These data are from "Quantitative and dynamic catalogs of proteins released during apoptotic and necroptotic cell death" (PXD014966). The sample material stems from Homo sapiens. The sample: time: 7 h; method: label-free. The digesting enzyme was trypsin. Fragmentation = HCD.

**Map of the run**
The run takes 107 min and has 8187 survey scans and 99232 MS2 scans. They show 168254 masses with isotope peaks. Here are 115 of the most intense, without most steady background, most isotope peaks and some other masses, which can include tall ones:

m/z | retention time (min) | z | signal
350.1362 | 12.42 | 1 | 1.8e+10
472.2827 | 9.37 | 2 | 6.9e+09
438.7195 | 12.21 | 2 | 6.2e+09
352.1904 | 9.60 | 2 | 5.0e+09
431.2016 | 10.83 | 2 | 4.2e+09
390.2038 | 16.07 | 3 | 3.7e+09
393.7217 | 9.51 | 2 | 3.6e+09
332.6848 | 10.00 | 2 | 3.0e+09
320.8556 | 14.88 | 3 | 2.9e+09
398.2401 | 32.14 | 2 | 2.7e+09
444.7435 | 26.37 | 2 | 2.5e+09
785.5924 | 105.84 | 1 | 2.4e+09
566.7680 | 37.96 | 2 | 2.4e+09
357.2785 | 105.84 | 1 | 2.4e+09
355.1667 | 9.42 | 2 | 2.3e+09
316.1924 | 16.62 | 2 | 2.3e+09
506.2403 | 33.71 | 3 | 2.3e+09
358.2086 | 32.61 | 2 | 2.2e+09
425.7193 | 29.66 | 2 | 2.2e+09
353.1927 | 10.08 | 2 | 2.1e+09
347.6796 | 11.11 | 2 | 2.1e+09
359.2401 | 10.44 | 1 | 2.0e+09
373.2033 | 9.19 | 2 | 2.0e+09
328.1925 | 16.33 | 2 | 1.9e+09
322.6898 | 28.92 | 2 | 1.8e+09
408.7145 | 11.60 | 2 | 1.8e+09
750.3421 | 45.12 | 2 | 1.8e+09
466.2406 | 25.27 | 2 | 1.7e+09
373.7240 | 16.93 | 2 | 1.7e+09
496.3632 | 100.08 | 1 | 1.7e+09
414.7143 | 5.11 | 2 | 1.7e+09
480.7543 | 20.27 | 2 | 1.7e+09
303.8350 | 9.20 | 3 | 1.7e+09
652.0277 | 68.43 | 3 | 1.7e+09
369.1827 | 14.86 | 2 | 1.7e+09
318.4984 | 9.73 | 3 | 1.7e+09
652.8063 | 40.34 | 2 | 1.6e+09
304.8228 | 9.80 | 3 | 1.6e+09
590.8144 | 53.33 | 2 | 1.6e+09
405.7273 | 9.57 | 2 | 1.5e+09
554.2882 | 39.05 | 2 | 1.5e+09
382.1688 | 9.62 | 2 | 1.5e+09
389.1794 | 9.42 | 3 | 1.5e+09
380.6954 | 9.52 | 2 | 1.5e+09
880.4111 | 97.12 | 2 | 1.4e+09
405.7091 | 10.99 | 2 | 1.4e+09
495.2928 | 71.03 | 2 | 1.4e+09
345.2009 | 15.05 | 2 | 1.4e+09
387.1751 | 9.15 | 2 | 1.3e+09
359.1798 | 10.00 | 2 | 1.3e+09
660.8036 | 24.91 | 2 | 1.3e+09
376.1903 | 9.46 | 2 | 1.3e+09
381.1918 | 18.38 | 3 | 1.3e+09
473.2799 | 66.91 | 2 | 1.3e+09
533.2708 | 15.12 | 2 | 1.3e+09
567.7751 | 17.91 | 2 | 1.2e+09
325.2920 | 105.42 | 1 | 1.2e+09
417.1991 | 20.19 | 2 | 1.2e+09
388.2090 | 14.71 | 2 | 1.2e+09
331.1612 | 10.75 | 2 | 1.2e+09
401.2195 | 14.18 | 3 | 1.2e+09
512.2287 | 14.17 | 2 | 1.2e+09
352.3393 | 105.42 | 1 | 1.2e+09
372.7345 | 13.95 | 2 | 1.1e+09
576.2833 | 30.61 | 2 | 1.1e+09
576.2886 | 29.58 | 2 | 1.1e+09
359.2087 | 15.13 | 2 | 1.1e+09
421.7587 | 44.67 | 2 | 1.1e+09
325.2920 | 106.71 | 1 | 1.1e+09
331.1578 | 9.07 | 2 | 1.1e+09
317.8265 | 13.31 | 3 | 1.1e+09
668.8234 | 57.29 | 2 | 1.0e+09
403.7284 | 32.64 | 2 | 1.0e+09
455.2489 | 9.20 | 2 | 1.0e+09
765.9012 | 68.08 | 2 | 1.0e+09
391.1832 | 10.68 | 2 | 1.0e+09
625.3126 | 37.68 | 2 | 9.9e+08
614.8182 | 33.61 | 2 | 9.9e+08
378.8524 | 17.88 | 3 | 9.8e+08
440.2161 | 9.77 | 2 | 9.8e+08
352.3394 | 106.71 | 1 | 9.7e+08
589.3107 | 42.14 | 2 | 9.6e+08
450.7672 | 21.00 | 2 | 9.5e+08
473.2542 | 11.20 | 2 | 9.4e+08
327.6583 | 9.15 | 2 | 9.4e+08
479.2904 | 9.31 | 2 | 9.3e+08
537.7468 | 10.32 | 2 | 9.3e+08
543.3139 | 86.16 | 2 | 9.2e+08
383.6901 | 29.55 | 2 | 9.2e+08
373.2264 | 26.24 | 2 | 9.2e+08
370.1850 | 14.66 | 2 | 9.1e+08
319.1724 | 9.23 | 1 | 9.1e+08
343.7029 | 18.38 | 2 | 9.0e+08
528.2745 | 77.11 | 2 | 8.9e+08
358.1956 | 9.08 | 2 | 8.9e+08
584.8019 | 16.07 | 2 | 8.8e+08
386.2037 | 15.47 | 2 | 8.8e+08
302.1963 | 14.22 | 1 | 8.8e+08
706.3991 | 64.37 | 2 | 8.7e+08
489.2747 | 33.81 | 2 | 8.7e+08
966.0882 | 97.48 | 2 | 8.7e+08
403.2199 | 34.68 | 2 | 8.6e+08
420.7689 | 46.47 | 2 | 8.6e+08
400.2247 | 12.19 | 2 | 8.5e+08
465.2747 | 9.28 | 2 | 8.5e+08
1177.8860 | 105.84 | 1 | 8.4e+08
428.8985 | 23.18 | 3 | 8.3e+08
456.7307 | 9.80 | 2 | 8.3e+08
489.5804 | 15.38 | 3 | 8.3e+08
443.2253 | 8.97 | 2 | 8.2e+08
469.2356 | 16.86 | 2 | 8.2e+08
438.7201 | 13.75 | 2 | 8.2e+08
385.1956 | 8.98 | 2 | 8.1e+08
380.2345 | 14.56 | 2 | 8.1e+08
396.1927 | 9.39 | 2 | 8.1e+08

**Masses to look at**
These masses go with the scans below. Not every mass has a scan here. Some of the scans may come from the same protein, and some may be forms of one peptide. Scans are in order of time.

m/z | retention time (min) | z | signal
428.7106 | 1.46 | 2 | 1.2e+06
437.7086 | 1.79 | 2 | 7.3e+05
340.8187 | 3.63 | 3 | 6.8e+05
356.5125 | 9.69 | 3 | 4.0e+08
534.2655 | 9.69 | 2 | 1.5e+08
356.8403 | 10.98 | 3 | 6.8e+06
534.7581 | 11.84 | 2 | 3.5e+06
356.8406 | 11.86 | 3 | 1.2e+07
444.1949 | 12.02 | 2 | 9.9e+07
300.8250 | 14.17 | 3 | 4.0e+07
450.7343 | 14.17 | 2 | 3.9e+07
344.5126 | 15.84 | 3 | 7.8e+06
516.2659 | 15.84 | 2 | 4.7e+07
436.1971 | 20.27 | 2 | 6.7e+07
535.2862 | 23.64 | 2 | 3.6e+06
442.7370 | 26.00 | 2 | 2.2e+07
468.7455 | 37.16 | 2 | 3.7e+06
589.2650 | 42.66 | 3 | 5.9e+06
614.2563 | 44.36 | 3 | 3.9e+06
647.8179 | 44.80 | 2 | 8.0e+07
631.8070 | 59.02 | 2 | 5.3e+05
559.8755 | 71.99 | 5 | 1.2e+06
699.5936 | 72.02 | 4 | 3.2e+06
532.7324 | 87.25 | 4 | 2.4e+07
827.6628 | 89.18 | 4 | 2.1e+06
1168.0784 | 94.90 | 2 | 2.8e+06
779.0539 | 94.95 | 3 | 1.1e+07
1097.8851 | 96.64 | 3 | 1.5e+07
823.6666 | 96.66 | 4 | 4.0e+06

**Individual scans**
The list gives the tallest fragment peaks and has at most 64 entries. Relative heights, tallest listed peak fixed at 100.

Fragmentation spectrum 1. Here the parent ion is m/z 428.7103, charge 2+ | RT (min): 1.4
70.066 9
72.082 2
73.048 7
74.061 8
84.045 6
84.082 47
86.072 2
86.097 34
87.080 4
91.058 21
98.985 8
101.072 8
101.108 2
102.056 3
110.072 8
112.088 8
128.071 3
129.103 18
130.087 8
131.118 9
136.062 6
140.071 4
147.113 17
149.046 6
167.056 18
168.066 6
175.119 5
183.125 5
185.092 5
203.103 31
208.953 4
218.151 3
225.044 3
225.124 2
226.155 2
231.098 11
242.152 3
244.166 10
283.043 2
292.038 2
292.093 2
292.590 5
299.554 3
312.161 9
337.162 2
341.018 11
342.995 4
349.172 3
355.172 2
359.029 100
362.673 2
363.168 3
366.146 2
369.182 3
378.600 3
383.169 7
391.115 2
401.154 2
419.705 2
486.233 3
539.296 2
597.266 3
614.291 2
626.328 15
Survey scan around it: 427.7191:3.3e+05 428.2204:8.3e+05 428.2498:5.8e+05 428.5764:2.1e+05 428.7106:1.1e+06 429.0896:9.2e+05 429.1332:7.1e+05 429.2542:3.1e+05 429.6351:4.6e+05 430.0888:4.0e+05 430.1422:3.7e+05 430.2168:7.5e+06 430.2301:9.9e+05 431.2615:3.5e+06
Top hit: TESGTHPK
Certainty: 98%
Protein: ATP-dependent RNA helicase SUPV3L1, mitochondrial (SUPV3L1, Q8IYB8)
Peak labels: y1 147.113; y2 244.166; y5 539.296; y6 626.328; b2 231.098; y1-H2O 129.103; y1-NH3 130.087; y2-H2O 226.155; y7-H2O++ 369.182; a1 74.061; a2 203.103; precursor-H2O++ 419.705; internal SGTH 383.169; immonium P 70.066; immonium E-H2O 84.045; immonium K-NH3 84.082; immonium K 101.108; immonium E 102.056; immonium H 110.072

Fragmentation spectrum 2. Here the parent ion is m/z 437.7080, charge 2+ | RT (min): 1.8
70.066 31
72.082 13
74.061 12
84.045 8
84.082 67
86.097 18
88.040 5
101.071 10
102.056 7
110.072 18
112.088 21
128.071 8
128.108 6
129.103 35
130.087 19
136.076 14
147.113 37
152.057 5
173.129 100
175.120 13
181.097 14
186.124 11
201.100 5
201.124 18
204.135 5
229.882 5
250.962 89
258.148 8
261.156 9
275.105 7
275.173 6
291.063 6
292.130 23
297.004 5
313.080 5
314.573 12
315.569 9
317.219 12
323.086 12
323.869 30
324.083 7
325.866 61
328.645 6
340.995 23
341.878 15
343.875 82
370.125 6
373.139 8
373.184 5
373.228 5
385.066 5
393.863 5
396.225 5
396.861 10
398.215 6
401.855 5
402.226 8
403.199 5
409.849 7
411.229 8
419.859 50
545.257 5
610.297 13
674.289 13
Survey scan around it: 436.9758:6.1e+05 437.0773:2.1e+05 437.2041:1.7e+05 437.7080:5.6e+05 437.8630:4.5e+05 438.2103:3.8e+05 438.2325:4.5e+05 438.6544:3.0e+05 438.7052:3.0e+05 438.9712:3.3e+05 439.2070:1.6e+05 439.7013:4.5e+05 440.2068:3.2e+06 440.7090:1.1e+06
Top hit: TVEM[+15.9949]HNK
Certainty: 99%
Protein: Hexokinase-1 (HK1, P19367)
Peak labels: y1 147.113; y2 261.156; y3 398.215; y4 545.257; y5 674.289; b2 201.124; y1-H2O 129.103; y1-NH3 130.087; y5-CH4SO 610.297; y5-H2O++ 328.645; a1 74.061; a2 173.129; immonium V 72.082; immonium E-H2O 84.045; immonium K-NH3 84.082; immonium E 102.056; immonium H 110.072

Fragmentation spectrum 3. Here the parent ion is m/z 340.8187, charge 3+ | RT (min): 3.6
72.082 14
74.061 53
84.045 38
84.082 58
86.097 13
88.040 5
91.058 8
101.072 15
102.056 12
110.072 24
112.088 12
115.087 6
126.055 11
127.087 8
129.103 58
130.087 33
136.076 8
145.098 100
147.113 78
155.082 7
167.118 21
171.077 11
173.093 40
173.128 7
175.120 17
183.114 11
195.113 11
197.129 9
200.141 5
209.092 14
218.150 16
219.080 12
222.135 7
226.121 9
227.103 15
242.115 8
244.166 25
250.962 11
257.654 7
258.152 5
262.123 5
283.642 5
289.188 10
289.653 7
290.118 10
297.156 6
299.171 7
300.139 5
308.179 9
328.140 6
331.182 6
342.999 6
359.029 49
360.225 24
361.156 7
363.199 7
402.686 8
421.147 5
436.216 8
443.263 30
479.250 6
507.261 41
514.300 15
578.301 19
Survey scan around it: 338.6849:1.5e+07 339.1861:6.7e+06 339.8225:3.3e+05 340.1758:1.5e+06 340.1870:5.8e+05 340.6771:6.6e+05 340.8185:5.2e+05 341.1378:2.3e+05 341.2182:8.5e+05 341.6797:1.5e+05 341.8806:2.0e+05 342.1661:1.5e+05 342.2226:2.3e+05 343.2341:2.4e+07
Top hit: ESSC[+57.0215]HSSVK
Certainty: 70%
Protein: Serum response factor-binding protein 1 (SRFBP1, Q8NEF9), if the peptide is right
Peak labels: y1 147.113; y1++ 74.061; y7++ 402.686; y1-H2O 129.103; y1-NH3 130.087; a1 102.056; immonium V 72.082; immonium E-H2O 84.045; immonium K-NH3 84.082; immonium H 110.072
Likely also present: TAM[+15.9949]AAAK, 2+, precursor 340.18. Ions: b2 173.093; y2 218.150; y3 289.188; y4 360.225; y5 507.261; y6 578.301

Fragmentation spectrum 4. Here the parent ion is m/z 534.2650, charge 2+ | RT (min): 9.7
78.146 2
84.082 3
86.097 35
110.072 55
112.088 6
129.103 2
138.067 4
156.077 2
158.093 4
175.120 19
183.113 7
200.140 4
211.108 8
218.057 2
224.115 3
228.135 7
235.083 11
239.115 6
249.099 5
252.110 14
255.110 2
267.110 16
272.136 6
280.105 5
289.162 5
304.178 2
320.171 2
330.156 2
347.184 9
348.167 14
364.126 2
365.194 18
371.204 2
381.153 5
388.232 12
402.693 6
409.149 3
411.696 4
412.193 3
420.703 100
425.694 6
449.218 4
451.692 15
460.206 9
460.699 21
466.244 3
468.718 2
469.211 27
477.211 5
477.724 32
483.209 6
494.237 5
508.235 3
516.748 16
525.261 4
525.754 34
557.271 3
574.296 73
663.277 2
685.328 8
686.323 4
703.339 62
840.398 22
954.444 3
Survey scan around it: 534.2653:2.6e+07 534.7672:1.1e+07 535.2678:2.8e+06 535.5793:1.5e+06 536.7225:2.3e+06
Top hit: INHEGEVNR
Certainty: 99%
Protein: Histone-binding protein RBBP7 (RBBP7, Q16576) (or a close relative)
Peak labels: y1 175.120; y2 289.162; y3 388.232; y5 574.296; y6 703.339; y7 840.398; y7++ 420.703; y8 954.444; y8++ 477.724; b2 228.135; b3 365.194; b4 494.237; y1-NH3 158.093; y2-NH3 272.136; y3-NH3 371.204; y5-NH3 557.271; y6-H2O 685.328; y7-H2O++ 411.696; y7-NH3++ 412.193; y8-H2O++ 468.718; y8-NH3++ 469.211; b2-NH3 211.108; b3-H2O 347.184; b3-NH3 348.167; b4-NH3 477.211; b6-NH3 663.277; a2 200.140; a4 466.244; precursor-H2O++ 525.261; precursor-NH3++ 525.754; internal NH-CO 224.115; internal HE-CO 239.115; internal HE-H2O 249.099; internal NH 252.110; internal HE 267.110; internal NHE 381.153; immonium L/I 86.097; immonium H 110.072; immonium R-NH3 112.088

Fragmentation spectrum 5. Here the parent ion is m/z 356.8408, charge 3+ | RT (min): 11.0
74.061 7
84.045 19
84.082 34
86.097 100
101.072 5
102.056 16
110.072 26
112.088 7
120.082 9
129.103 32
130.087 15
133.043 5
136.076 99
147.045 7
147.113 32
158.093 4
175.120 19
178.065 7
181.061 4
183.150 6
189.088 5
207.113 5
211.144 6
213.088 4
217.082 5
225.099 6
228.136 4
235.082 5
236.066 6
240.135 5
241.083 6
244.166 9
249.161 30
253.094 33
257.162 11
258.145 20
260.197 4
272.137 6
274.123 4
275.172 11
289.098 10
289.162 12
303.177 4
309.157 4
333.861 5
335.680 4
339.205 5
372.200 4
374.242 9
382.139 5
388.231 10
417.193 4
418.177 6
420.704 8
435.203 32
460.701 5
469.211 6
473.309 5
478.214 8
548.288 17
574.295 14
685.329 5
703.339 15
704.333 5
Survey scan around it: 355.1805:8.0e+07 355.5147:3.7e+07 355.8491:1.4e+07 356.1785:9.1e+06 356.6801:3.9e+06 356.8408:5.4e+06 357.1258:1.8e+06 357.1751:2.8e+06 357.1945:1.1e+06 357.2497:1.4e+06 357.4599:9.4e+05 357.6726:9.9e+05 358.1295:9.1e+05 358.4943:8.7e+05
Compared with scan 4, the neutral mass is about 0.99 Da heavier. Shared peaks include scan 4's y1, y2, y3, y5, y6 and y7++. Shifted by that mass, divided by the ion's charge: that scan's y8++ to 478.214.
Top hit: IN[+0.9840]HEGEVNR
Certainty: 98%
Protein: Histone-binding protein RBBP7 (RBBP7, Q16576) (or a close relative)
Peak labels: y1 175.120; y2 289.162; y3 388.231; y5 574.295; y6 703.339; y7++ 420.704; y8++ 478.214; y1-NH3 158.093; y2-NH3 272.137; y6-H2O 685.329; y8-H2O++ 469.211; internal N[+0.9840]HE 382.139; immonium E-H2O 84.045; immonium L/I 86.097; immonium E 102.056; immonium H 110.072; immonium R-NH3 112.088

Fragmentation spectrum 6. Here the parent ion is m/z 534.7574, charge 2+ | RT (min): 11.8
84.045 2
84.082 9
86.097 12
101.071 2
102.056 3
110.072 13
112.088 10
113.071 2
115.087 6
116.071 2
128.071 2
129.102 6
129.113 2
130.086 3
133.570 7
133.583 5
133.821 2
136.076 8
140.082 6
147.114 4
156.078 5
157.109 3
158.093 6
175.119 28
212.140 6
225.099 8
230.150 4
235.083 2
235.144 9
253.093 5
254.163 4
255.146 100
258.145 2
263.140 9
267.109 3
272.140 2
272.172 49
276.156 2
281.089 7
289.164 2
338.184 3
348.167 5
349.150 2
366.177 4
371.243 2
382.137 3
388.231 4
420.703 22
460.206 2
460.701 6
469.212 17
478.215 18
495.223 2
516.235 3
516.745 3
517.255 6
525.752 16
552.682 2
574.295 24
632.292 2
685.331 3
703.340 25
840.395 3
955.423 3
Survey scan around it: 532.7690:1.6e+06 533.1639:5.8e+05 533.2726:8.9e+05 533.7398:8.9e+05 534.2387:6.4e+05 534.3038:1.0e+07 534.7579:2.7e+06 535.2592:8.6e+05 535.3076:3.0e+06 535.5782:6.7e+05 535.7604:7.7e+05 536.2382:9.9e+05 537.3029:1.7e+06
The same neutral mass as scan 5, in a different charge state. Recurring here: that scan's y1, y2, y3, y5, y6, y7++ and y8++.
Top hit: IN[+0.9840]HEGEVNR
Certainty: 99%
Protein: Histone-binding protein RBBP7 (RBBP7, Q16576) (or a close relative)
Peak labels: y1 175.119; y2 289.164; y3 388.231; y5 574.295; y6 703.340; y7 840.395; y7++ 420.703; y8 955.423; y8++ 478.215; b3 366.177; b4 495.223; y1-H2O 157.109; y1-NH3 158.093; y6-H2O 685.331; y8-H2O++ 469.212; b3-H2O 348.167; b3-NH3 349.150; a3 338.184; precursor-H2O++ 525.752; internal N[+0.9840]HE 382.137; immonium E-H2O 84.045; immonium L/I 86.097; immonium E 102.056; immonium H 110.072; immonium R-NH3 112.088; immonium R 129.113

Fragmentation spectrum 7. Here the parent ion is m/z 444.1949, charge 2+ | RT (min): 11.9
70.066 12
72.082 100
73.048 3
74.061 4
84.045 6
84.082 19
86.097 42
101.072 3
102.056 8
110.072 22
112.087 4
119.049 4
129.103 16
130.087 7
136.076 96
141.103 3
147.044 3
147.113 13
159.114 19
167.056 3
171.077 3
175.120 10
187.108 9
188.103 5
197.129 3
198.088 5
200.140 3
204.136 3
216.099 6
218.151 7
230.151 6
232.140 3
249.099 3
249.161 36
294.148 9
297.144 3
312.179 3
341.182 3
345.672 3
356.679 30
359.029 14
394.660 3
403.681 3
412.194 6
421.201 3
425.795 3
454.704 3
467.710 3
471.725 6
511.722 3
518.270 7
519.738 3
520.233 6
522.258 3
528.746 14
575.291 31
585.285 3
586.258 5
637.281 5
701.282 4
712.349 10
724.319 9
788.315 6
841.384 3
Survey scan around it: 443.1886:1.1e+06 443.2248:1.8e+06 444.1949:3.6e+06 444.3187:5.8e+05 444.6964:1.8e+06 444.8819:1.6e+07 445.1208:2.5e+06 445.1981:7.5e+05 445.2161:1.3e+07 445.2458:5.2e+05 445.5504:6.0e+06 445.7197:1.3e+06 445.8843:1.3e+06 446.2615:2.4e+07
Top hit: VSDYEM[+15.9949]K
Certainty: 99%
Protein: Proliferating cell nuclear antigen (PCNA, P12004)
Peak labels: y1 147.113; y2 294.148; y4 586.258; y5 701.282; y6 788.315; y6++ 394.660; b2 187.108; y1-H2O 129.103; y1-NH3 130.087; y2-CH4SO 230.151; y4-CH4SO 522.258; y5-CH4SO 637.281; y6-CH4SO 724.319; a2 159.114; precursor-CH4SO++ 412.194; immonium V 72.082; immonium E-H2O 84.045; immonium K-NH3 84.082; immonium E 102.056; immonium Y 136.076

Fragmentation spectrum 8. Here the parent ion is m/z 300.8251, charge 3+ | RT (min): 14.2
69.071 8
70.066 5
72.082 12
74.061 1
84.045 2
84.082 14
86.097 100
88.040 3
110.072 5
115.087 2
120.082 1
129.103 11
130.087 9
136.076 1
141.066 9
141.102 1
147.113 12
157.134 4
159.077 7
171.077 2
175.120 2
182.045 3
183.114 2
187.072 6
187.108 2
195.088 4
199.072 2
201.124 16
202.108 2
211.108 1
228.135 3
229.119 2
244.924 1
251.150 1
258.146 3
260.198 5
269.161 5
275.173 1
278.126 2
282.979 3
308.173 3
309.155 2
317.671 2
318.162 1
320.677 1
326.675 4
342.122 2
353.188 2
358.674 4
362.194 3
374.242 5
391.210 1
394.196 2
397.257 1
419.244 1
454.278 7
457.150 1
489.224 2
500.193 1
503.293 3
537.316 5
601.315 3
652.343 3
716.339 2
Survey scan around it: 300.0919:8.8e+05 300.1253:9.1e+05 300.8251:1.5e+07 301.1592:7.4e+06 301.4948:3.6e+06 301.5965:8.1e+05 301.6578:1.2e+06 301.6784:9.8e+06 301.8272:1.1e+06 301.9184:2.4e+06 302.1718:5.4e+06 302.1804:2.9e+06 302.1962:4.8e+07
Top hit: IADM[+15.9949]GHLK
Certainty: 99%
Protein: Proliferating cell nuclear antigen (PCNA, P12004)
Peak labels: y1 147.113; y1++ 74.061; y2 260.198; y3 397.257; y4 454.278; y5 601.315; y6 716.339; y6++ 358.674; y7++ 394.196; y1-H2O 129.103; y1-NH3 130.087; y5-CH4SO 537.316; y6-CH4SO 652.343; y6-CH4SO++ 326.675; y7-CH4SO++ 362.194; a2 157.134; internal AD-CO 159.077; internal AD 187.072; internal GH 195.088; internal HL 251.150; internal GHL 308.173; internal M[+15.9949]GH 342.122; internal DM[+15.9949]GH 457.150; immonium K-NH3 84.082; immonium L/I 86.097; immonium D 88.040; immonium H 110.072

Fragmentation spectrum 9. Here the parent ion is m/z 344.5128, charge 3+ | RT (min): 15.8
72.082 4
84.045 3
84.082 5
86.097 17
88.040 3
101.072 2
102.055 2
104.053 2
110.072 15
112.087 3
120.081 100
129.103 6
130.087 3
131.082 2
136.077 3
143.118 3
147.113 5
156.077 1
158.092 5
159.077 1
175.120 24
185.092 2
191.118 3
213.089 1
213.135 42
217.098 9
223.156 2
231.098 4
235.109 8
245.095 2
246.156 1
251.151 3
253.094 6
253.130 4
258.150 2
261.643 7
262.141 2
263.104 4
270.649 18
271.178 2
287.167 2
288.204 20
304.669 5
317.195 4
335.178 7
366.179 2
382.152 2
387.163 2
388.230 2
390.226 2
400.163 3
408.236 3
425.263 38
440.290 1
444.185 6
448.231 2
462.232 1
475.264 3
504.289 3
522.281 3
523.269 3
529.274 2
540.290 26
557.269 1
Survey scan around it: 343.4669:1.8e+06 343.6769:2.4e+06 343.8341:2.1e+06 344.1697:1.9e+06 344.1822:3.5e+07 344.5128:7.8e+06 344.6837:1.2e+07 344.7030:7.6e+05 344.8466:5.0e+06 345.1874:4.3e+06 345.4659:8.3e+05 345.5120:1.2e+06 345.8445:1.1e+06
Top hit: RDDGLSAAAR
Certainty: 90%
Protein: Small EDRK-rich factor 2 (SERF2, P84101)
Peak labels: y1 175.120; y2 246.156; y3 317.195; y4 388.230; y5 475.264; b3 387.163; b4 444.185; b5 557.269; y1-NH3 158.092; a5 529.274; immonium L/I 86.097; immonium D 88.040; immonium R-NH3 112.087

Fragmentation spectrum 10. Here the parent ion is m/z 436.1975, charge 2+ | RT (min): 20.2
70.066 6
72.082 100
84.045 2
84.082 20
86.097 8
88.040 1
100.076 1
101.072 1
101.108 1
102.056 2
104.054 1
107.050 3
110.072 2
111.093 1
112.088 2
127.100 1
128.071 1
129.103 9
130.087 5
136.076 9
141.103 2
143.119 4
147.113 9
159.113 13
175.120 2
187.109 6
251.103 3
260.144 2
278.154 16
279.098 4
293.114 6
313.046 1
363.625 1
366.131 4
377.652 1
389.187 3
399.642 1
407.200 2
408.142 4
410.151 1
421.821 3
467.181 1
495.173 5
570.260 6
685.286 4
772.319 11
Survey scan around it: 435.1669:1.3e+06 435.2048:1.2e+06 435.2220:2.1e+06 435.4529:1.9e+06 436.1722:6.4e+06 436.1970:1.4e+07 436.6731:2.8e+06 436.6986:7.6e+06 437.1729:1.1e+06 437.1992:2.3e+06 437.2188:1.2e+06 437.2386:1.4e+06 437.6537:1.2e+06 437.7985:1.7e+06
Compared with scan 7, the neutral mass is about 15.99 Da lighter. Shared peaks include that scan's b2 and y1. Moved by the same mass: that scan's y2 to 278.154, y4 to 570.260, y5 to 685.286, y6 to 772.319.
Top hit: VSDYEMK
Certainty: 99%
Protein: Proliferating cell nuclear antigen (PCNA, P12004)
Peak labels: y1 147.113; y2 278.154; y3 407.200; y4 570.260; y5 685.286; y6 772.319; b2 187.109; y1-H2O 129.103; y1-NH3 130.087; y2-H2O 260.144; y3-H2O 389.187; a2 159.113; internal DY-CO 251.103; internal DY 279.098; internal YE 293.114; internal SDY 366.131; internal DYE 408.142; internal SDYE 495.173; immonium V 72.082; immonium E-H2O 84.045; immonium K-NH3 84.082; immonium D 88.040; immonium K 101.108; immonium E 102.056; immonium M 104.054; immonium Y 136.076

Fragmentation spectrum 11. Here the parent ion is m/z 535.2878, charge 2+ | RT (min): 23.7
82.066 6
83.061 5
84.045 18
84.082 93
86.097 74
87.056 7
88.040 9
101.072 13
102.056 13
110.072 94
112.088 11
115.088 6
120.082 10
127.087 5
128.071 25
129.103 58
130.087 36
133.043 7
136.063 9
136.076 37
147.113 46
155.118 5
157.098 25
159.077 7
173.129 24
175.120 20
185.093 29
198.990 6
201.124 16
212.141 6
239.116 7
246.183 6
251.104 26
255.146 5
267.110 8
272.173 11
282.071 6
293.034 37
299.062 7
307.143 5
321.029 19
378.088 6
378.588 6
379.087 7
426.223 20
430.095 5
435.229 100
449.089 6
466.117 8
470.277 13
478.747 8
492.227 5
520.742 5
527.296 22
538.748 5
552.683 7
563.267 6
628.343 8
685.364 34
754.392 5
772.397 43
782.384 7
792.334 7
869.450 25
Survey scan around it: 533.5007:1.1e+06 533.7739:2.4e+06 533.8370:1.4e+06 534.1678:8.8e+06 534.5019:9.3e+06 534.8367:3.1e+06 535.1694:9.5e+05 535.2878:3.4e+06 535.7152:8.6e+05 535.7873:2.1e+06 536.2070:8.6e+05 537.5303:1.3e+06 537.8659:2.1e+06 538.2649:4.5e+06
Top hit: LSPSGTGPTPR
Certainty: 99%
Protein: Kelch domain-containing protein 4 (KLHDC4, Q8TBB5)
Peak labels: y1 175.120; y2 272.173; y4 470.277; y5 527.296; y6 628.343; y7 685.364; y8 772.397; y9 869.450; y9++ 435.229; y10++ 478.747; b2 201.124; y2-NH3 255.146; y8-H2O 754.392; y9-H2O++ 426.223; a2 173.129; immonium L/I 86.097; immonium R-NH3 112.088

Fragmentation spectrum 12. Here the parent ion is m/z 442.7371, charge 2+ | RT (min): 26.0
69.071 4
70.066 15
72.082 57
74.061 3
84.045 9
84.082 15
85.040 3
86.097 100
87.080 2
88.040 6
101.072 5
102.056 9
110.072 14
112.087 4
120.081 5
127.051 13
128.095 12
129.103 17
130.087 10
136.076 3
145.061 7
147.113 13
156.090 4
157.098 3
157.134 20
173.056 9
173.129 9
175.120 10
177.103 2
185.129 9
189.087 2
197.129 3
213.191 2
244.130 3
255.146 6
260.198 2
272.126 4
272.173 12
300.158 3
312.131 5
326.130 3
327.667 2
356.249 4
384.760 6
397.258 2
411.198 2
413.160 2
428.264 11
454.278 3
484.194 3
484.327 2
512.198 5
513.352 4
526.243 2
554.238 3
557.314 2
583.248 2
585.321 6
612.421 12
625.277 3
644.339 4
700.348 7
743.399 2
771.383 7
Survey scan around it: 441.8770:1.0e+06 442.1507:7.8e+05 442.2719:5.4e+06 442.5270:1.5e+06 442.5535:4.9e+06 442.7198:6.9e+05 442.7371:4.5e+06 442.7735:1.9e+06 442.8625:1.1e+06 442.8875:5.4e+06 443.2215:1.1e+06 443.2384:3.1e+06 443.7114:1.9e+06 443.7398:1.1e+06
Against scan 8, this peptide measures about 15.99 Da lighter. The peaks in common include scan 8's y1, y2, y3 and y4. Moved by the same mass: that scan's y5 to 585.321, y6 to 700.348.
Top hit: IADMGHLK
Certainty: 99%
Protein: Proliferating cell nuclear antigen (PCNA, P12004)
Peak labels: y1 147.113; y2 260.198; y3 397.258; y4 454.278; y5 585.321; y6 700.348; y7 771.383; b2 185.129; b3 300.158; b6 625.277; y1-H2O 129.103; y1-NH3 130.087; a2 157.134; internal MGH 326.130; immonium K-NH3 84.082; immonium L/I 86.097; immonium D 88.040; immonium H 110.072

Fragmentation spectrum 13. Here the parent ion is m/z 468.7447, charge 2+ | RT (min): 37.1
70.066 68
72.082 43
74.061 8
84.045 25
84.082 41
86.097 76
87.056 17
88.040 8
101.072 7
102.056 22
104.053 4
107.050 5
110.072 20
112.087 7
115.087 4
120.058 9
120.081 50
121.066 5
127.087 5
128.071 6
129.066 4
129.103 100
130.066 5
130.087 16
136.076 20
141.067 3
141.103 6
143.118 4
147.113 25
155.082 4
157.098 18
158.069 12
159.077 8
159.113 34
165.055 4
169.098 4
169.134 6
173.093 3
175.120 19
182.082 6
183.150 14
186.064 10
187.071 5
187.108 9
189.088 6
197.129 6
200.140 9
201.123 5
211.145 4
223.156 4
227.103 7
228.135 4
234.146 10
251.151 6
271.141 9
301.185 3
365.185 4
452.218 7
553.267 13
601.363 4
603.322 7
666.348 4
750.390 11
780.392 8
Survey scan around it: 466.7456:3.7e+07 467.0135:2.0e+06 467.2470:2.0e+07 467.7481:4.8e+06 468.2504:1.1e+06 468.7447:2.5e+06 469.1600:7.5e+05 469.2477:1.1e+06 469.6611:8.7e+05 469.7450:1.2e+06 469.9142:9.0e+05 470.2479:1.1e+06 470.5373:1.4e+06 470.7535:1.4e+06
Top hit: GVNLTSMSK
Certainty: 99%
Protein: Proliferating cell nuclear antigen (PCNA, P12004)
Peak labels: y1 147.113; y2 234.146; y3 365.185; y4 452.218; y5 553.267; y6 666.348; y7 780.392; b2 157.098; b3 271.141; y1-NH3 130.087; a2 129.103; immonium V 72.082; immonium T 74.061; immonium K-NH3 84.082; immonium L/I 86.097; immonium N 87.056; immonium M 104.053

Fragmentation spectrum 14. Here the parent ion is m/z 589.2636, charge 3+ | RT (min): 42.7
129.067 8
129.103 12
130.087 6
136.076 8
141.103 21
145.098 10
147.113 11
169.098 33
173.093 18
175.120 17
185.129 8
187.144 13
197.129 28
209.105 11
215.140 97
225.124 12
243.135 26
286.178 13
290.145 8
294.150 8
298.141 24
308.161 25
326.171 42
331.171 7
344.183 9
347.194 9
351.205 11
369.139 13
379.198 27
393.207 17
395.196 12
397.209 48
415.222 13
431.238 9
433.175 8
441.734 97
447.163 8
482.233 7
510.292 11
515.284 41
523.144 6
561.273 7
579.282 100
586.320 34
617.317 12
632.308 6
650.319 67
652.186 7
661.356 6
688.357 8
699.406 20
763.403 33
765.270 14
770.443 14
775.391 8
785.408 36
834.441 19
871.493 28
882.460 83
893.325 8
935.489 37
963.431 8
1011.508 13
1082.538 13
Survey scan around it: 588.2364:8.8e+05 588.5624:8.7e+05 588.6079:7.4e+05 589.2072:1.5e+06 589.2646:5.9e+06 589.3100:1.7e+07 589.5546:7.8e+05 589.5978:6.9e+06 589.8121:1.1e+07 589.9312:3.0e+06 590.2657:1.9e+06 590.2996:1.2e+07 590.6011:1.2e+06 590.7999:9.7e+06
Top hit: AHLM[+15.9949]EIQVNGGTVAEK, carrying an iron(III) ion in place of three protons (+52.911 Da) at an undetermined site
Certainty: 40%
Protein: Large ribosomal subunit protein uL3 (RPL3, P39023), if the peptide is right
Peak labels: y1 147.113; y3 347.194; y7 661.356; y8 775.391; b2 209.105; y1-H2O 129.103; y1-NH3 130.087; y6-H2O 586.320; y6-NH3++ 294.150; y8-H2O++ 379.198

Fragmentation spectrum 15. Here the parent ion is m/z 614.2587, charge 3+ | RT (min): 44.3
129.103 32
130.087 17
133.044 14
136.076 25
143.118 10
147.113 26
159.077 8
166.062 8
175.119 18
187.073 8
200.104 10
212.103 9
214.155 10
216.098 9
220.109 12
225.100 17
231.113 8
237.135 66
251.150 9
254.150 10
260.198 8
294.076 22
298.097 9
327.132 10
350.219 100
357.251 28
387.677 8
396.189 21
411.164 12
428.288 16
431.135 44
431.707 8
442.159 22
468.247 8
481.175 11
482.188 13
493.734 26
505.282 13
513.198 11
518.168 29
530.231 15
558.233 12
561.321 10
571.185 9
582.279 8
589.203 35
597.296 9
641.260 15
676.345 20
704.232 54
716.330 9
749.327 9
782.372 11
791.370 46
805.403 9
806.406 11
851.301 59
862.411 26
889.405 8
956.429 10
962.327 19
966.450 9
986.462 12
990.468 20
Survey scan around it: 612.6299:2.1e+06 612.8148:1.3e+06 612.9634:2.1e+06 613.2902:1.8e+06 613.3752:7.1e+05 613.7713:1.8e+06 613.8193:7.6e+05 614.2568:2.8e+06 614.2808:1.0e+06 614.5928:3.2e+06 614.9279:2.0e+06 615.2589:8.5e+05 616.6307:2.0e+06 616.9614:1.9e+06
Top hit: VHIPNDDAQFDASHC[+57.0215]D
Certainty: 99%
Protein: Histone-binding protein RBBP7 (RBBP7, Q16576)
Peak labels: y2 294.076; y3 431.135; y4 518.168; y5 589.203; y6 704.232; y7 851.301; b2 237.135; b3 350.219; b5 561.321; b6 676.345; b7 791.370; b7++ 396.189; b8 862.411; b8++ 431.707; b9 990.468; y8-NH3 962.327; y8-H2O++ 481.175; b7-NH3++ 387.677; internal AS 159.077; internal DA 187.073; internal AQ 200.104; internal PN 212.103; internal SH 225.100; internal HI 251.150; internal HC[+57.0215] 298.097; internal PND 327.132; internal DASH 411.164; internal PNDD 442.159; internal PNDDA 513.198; immonium C(cam) 133.044

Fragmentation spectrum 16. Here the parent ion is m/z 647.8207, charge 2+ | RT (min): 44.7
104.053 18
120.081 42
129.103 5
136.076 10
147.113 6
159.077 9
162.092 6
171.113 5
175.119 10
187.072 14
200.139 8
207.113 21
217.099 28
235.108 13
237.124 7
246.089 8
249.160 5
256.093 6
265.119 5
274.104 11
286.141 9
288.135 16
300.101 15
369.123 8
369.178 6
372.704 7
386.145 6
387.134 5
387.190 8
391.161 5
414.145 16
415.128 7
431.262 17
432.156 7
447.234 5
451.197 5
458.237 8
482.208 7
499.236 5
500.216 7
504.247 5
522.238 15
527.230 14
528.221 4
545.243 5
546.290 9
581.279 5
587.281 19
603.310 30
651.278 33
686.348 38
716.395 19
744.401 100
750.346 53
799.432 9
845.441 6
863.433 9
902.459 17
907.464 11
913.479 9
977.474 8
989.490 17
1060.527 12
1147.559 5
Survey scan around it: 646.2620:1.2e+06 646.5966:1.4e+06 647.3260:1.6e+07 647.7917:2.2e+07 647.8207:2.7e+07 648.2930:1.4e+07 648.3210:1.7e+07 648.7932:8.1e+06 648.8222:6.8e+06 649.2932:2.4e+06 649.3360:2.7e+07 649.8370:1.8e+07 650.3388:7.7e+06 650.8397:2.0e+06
Top hit: FSASGELGN[+0.9840]GNIK
Certainty: 99%
Protein: Proliferating cell nuclear antigen (PCNA, P12004)
Peak labels: y1 147.113; y4 431.262; y5 546.290; y6 603.310; y7 716.395; y8 845.441; y9 902.459; y10 989.490; y11 1060.527; y12 1147.559; b2 235.108; y1-H2O 129.103; b2-H2O 217.099; b3-H2O 288.135; a2 207.113; internal SGE-H2O 256.093; internal SGE 274.104; internal LGN[+0.9840] 286.141; internal SGEL 387.190; immonium F 120.081

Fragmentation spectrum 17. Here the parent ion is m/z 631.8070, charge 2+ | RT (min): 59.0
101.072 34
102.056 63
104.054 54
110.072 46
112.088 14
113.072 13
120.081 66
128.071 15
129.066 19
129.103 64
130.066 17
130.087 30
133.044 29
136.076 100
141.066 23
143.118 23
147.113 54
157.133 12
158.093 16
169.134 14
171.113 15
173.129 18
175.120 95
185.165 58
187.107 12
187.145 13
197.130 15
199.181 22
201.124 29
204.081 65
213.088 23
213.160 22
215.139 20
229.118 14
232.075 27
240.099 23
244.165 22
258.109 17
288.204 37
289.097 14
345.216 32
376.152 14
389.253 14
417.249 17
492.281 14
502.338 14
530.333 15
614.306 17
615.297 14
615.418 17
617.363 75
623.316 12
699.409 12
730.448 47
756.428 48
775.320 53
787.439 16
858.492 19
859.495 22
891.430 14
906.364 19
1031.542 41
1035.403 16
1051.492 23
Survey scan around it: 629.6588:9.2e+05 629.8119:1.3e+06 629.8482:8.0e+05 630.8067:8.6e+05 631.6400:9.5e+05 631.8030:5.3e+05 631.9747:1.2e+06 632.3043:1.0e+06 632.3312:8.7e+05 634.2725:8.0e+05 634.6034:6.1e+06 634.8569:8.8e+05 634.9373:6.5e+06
Top hit: C[+57.0215]AGN[+0.9840]EDIITLR
Certainty: 98%
Protein: Proliferating cell nuclear antigen (PCNA, P12004)
Peak labels: y1 175.120; y2 288.204; y3 389.253; y4 502.338; y5 615.418; y6 730.448; y7 859.495; y9 1031.542; b2 232.075; b3 289.097; y1-NH3 158.093; a1 133.044; a2 204.081; immonium E 102.056; immonium R-NH3 112.088

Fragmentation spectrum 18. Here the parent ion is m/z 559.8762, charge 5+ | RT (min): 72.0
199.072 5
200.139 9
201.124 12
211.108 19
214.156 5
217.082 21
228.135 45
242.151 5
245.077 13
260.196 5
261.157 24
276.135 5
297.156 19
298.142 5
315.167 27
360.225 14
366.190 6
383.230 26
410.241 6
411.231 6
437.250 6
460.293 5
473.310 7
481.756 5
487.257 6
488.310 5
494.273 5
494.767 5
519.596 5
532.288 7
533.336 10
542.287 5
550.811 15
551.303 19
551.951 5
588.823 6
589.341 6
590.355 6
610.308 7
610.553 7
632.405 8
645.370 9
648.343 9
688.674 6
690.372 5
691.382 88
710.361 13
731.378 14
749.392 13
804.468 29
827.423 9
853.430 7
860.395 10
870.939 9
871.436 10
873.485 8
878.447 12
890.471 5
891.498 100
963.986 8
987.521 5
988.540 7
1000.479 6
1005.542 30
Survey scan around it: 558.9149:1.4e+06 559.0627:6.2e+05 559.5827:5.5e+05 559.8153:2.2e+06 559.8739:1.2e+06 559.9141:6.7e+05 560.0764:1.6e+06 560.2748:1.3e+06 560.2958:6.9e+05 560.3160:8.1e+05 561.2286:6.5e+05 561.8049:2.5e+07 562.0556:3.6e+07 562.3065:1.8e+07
Top hit: DEIFQVHWSPHNETILASSGTDRR
Certainty: 90%
Protein: Histone-binding protein RBBP7 (RBBP7, Q16576)
Peak labels: y9++ 481.756; y11++ 588.823; y13++ 710.361; y14+++ 519.596; y15++ 827.423; y15+++ 551.951; y16++ 870.939; y17++ 963.986; y18+++ 688.674; b2 245.077; a2 217.082; y16++ M+1 871.436
Likely also present: LNSLMSLVNK, 2+, precursor 559.82. Ions: b2 228.135; y2 261.157; b3 315.167; y3 360.225; y4 473.310; y6 691.382; y7 804.468; y8 891.498; y9 1005.542

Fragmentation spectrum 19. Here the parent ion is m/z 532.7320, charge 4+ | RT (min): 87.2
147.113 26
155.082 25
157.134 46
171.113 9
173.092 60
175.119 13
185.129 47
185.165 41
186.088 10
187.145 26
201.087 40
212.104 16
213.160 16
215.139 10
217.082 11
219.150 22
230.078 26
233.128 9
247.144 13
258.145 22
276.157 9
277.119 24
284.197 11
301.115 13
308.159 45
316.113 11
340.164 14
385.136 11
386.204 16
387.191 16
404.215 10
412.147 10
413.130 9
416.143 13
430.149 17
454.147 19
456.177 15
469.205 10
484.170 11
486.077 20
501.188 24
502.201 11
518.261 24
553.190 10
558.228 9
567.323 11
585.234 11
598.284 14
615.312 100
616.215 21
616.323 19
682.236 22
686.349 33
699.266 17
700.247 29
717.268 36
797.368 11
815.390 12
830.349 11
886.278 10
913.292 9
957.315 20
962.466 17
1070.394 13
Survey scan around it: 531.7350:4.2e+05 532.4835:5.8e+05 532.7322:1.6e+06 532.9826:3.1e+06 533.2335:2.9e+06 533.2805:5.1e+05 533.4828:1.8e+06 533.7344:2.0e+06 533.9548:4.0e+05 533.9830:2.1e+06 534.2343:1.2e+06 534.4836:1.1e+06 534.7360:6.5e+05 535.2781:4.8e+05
Top hit: unknown

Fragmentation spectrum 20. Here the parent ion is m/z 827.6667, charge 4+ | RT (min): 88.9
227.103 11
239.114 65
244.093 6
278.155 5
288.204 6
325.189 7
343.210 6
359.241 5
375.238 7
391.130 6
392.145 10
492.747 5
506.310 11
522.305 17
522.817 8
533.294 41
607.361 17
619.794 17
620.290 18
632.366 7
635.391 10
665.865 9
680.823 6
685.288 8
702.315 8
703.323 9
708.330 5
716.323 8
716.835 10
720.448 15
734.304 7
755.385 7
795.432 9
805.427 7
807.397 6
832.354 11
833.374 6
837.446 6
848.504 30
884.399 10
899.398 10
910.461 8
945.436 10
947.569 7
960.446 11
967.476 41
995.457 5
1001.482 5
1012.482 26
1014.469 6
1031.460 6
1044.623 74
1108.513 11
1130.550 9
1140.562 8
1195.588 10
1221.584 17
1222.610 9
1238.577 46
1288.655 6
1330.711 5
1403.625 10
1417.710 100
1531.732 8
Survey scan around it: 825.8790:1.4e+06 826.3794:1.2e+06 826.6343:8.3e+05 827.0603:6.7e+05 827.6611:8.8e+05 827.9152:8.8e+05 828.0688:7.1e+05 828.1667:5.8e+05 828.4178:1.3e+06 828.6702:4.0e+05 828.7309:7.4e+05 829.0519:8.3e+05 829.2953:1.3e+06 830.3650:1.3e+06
Top hit: LSQTSNVDKEEEAVTIEM[+15.9949]NEPVQLTFALR
Certainty: 90%
Protein: Proliferating cell nuclear antigen (PCNA, P12004)
Peak labels: y2 288.204; y3 359.241; y4 506.310; y5 607.361; y6 720.448; y7 848.504; y8 947.569; y9 1044.623; y9++ 522.817; b12++ 680.823; y12-NH3 1417.710; b15-H2O++ 807.397; b22-H2O++ 1221.584; internal PVQ 325.189; internal EM[+15.9949]N 391.130

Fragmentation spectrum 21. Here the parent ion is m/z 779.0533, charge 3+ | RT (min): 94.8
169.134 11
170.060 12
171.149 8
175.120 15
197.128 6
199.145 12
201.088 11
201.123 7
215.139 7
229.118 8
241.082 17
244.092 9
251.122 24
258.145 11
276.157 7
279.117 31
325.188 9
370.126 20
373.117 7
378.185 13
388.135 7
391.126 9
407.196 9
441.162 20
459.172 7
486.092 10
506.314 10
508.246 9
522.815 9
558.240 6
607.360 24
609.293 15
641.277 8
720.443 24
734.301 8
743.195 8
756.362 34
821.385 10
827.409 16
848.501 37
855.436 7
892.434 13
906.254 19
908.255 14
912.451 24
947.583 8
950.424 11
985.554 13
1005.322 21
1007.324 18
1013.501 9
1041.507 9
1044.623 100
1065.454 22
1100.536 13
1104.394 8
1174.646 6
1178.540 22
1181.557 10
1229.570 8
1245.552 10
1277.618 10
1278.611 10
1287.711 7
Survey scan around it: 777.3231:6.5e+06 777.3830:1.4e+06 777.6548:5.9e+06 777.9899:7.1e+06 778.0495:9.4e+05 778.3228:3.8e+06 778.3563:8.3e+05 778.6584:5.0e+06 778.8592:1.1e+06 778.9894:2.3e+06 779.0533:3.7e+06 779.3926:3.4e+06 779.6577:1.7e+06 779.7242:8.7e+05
Against scan 20, this peptide measures about 972.50 Da lighter. Recurring here: scan 20's y4, y5, y6, y7, y9 and y9++.
Top hit: EEEAVTIEM[+15.9949]NEPVQLTFALR
Certainty: 99%
Protein: Proliferating cell nuclear antigen (PCNA, P12004)
Peak labels: y1 175.120; y4 506.314; y5 607.360; y6 720.443; y7 848.501; y9 1044.623; y9++ 522.815; y11 1287.711; b3 388.135; b4 459.172; b5 558.240; b2-H2O 241.082; b3-H2O 370.126; b4-H2O 441.162; b6-H2O 641.277; internal PVQ 325.188; internal EM[+15.9949]N-H2O 373.117; internal EM[+15.9949]N 391.126
Likely also present: MFVLDEADEMLSR, 2+, precursor 778.36. Ions: b2 279.117; b3 378.185; y7 821.385; y8 950.424; y9 1065.454; y10 1178.540

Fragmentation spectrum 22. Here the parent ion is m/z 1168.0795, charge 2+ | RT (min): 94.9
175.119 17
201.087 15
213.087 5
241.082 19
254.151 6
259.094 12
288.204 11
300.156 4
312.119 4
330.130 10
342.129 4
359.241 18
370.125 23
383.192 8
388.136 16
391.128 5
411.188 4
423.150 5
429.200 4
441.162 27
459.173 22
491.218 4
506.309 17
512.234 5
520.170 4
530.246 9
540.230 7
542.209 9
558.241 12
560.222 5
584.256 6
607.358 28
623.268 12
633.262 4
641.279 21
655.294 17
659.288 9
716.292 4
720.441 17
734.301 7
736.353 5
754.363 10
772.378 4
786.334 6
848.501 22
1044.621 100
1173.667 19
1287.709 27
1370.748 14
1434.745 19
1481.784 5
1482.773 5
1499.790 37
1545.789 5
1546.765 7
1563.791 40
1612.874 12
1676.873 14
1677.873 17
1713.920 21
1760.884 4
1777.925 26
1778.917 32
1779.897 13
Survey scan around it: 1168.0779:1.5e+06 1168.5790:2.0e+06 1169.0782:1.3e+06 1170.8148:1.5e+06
Same neutral mass as scan 21, at another charge and at about the same time. Shared peaks include scan 21's b5, y1, y4, y5, y6, y7, y9 and y11.
Top hit: EEEAVTIEM[+15.9949]NEPVQLTFALR
Certainty: 99%
Protein: Proliferating cell nuclear antigen (PCNA, P12004)
Peak labels: y1 175.119; y2 288.204; y3 359.241; y4 506.309; y5 607.358; y6 720.441; y7 848.501; y9 1044.621; y10 1173.667; y11 1287.709; y12 1434.745; y13 1563.791; y14 1676.873; y15 1777.925; b2 259.094; b3 388.136; b4 459.173; b5 558.241; b6 659.288; b7 772.378; y12-CH4SO 1370.748; y13-CH4SO 1499.790; y13-H2O 1545.789; y13-NH3 1546.765; y14-CH4SO 1612.874; y15-CH4SO 1713.920; y15-NH3 1760.884; b2-H2O 241.082; b3-H2O 370.125; b4-H2O 441.162; b5-H2O 540.230; b6-H2O 641.279; b7-H2O 754.363; a5 530.246; internal EA 201.087; internal EAV 300.156; internal EEA-H2O 312.119; internal EEA 330.130; internal EM[+15.9949]N 391.128; internal EEAV 429.200; internal TIEM[+15.9949] 491.218; internal EM[+15.9949]NE 520.170; y14 M+1 1677.873; y15 M+1 1778.917

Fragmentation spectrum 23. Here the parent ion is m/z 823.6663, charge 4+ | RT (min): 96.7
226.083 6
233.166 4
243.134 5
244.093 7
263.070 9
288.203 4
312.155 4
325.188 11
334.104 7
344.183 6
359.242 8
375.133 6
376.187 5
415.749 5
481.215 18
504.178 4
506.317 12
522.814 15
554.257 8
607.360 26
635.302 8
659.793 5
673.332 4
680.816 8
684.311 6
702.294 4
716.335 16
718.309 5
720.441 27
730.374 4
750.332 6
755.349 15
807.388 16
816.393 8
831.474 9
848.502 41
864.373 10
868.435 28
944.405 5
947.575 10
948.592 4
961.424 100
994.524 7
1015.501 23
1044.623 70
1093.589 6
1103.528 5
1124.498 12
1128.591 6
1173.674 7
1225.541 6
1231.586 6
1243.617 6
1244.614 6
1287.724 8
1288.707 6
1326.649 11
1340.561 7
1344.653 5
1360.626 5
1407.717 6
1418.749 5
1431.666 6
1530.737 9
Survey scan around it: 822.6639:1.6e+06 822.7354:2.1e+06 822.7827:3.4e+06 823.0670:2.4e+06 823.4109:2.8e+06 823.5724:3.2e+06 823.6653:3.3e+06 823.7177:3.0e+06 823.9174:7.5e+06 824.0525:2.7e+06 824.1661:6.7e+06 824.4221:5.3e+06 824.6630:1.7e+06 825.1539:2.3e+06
Compared with scan 20, the neutral mass is about 16.00 Da lighter. Shared peaks include that scan's y3, y4, y5, y6, y7, y8, y9 and y9++.
Top hit: LSQTSNVDKEEEAVTIEMNEPVQLTFALR
Certainty: 99%
Protein: Proliferating cell nuclear antigen (PCNA, P12004)
Peak labels: y2 288.203; y3 359.242; y4 506.317; y5 607.360; y6 720.441; y7 848.502; y8 947.575; y9 1044.623; y9++ 522.814; y10 1173.674; y11 1287.724; y12 1418.749; b7 730.374; b11 1231.586; b12 1360.626; b12++ 680.816; b13 1431.666; b13++ 716.335; b14 1530.737; b15++ 816.393; y7-NH3 831.474; y7-H2O++ 415.749; b3-NH3 312.155; b15-H2O++ 807.388; internal NE-H2O 226.083; internal IE 243.134; internal NE 244.093; internal PVQ 325.188; internal TIE 344.183; internal EMN 375.133; internal EMNE 504.178
Likely also present: DNFHGLAIFLDTYPNDETTER, 3+, precursor 823.38. Ions: y5 635.302; b6 684.311; y6 750.332; b7 755.349; y7 864.373; b8 868.435; y8 961.424; b9 1015.501; b10 1128.591; y10 1225.541; b11 1243.617; y11 1340.561

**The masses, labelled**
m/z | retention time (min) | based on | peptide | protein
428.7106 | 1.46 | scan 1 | TESGTHPK | SUPV3L1
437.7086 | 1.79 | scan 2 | TVEM[+15.9949]HNK | HK1
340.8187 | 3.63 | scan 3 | ESSC[+57.0215]HSSVK (uncertain) | SRFBP1, if the peptide is right
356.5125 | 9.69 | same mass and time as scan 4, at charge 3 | INHEGEVNR | RBBP7 (or a close relative)
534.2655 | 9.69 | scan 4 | INHEGEVNR | RBBP7 (or a close relative)
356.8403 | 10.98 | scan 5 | IN[+0.9840]HEGEVNR | RBBP7 (or a close relative)
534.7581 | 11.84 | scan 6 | IN[+0.9840]HEGEVNR | RBBP7 (or a close relative)
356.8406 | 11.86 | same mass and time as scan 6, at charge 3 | IN[+0.9840]HEGEVNR | RBBP7 (or a close relative)
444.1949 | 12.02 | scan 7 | VSDYEM[+15.9949]K | PCNA
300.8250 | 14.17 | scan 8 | IADM[+15.9949]GHLK | PCNA
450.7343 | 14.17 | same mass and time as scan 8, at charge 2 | IADM[+15.9949]GHLK | PCNA
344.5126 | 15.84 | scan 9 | RDDGLSAAAR | SERF2
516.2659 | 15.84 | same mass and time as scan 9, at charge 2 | RDDGLSAAAR | SERF2
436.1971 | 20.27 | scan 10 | VSDYEMK | PCNA
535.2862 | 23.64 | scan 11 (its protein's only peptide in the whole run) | LSPSGTGPTPR | KLHDC4 (rests on one peptide)
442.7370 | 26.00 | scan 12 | IADMGHLK | PCNA
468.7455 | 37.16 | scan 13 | GVNLTSMSK | PCNA
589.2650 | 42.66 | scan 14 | AHLM[+15.9949]EIQVNGGTVAEK, carrying an iron(III) ion in place of three protons (+52.911 Da) at an undetermined site (only a guess) | RPL3, if the peptide is right
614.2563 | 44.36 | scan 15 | VHIPNDDAQFDASHC[+57.0215]D | RBBP7
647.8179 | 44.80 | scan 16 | FSASGELGN[+0.9840]GNIK | PCNA
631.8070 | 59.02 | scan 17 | C[+57.0215]AGN[+0.9840]EDIITLR | PCNA
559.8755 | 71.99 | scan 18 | DEIFQVHWSPHNETILASSGTDRR | RBBP7
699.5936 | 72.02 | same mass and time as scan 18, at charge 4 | DEIFQVHWSPHNETILASSGTDRR | RBBP7
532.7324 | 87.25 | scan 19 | unknown | -
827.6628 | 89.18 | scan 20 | LSQTSNVDKEEEAVTIEM[+15.9949]NEPVQLTFALR | PCNA
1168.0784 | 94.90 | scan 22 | EEEAVTIEM[+15.9949]NEPVQLTFALR | PCNA
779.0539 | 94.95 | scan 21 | EEEAVTIEM[+15.9949]NEPVQLTFALR | PCNA
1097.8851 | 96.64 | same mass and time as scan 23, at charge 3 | LSQTSNVDKEEEAVTIEMNEPVQLTFALR | PCNA
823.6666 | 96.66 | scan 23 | LSQTSNVDKEEEAVTIEMNEPVQLTFALR | PCNA

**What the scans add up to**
- Scans 4, 5, 6, 15 and 18: 3 peptides of Histone-binding protein RBBP7 (RBBP7, Q16576). These scans cover residues 83-98, 120-128 and 317-340 of its 425 residues. 1 of the peptides could also come from a close relative.
- Scans 7, 8, 10, 12, 13, 16, 17, 20, 21, 22 and 23: 7 peptides of Proliferating cell nuclear antigen (PCNA, P12004). These scans cover residues 69-77, 81-91, 111-117, 169-210 and 241-248 of its 261 residues.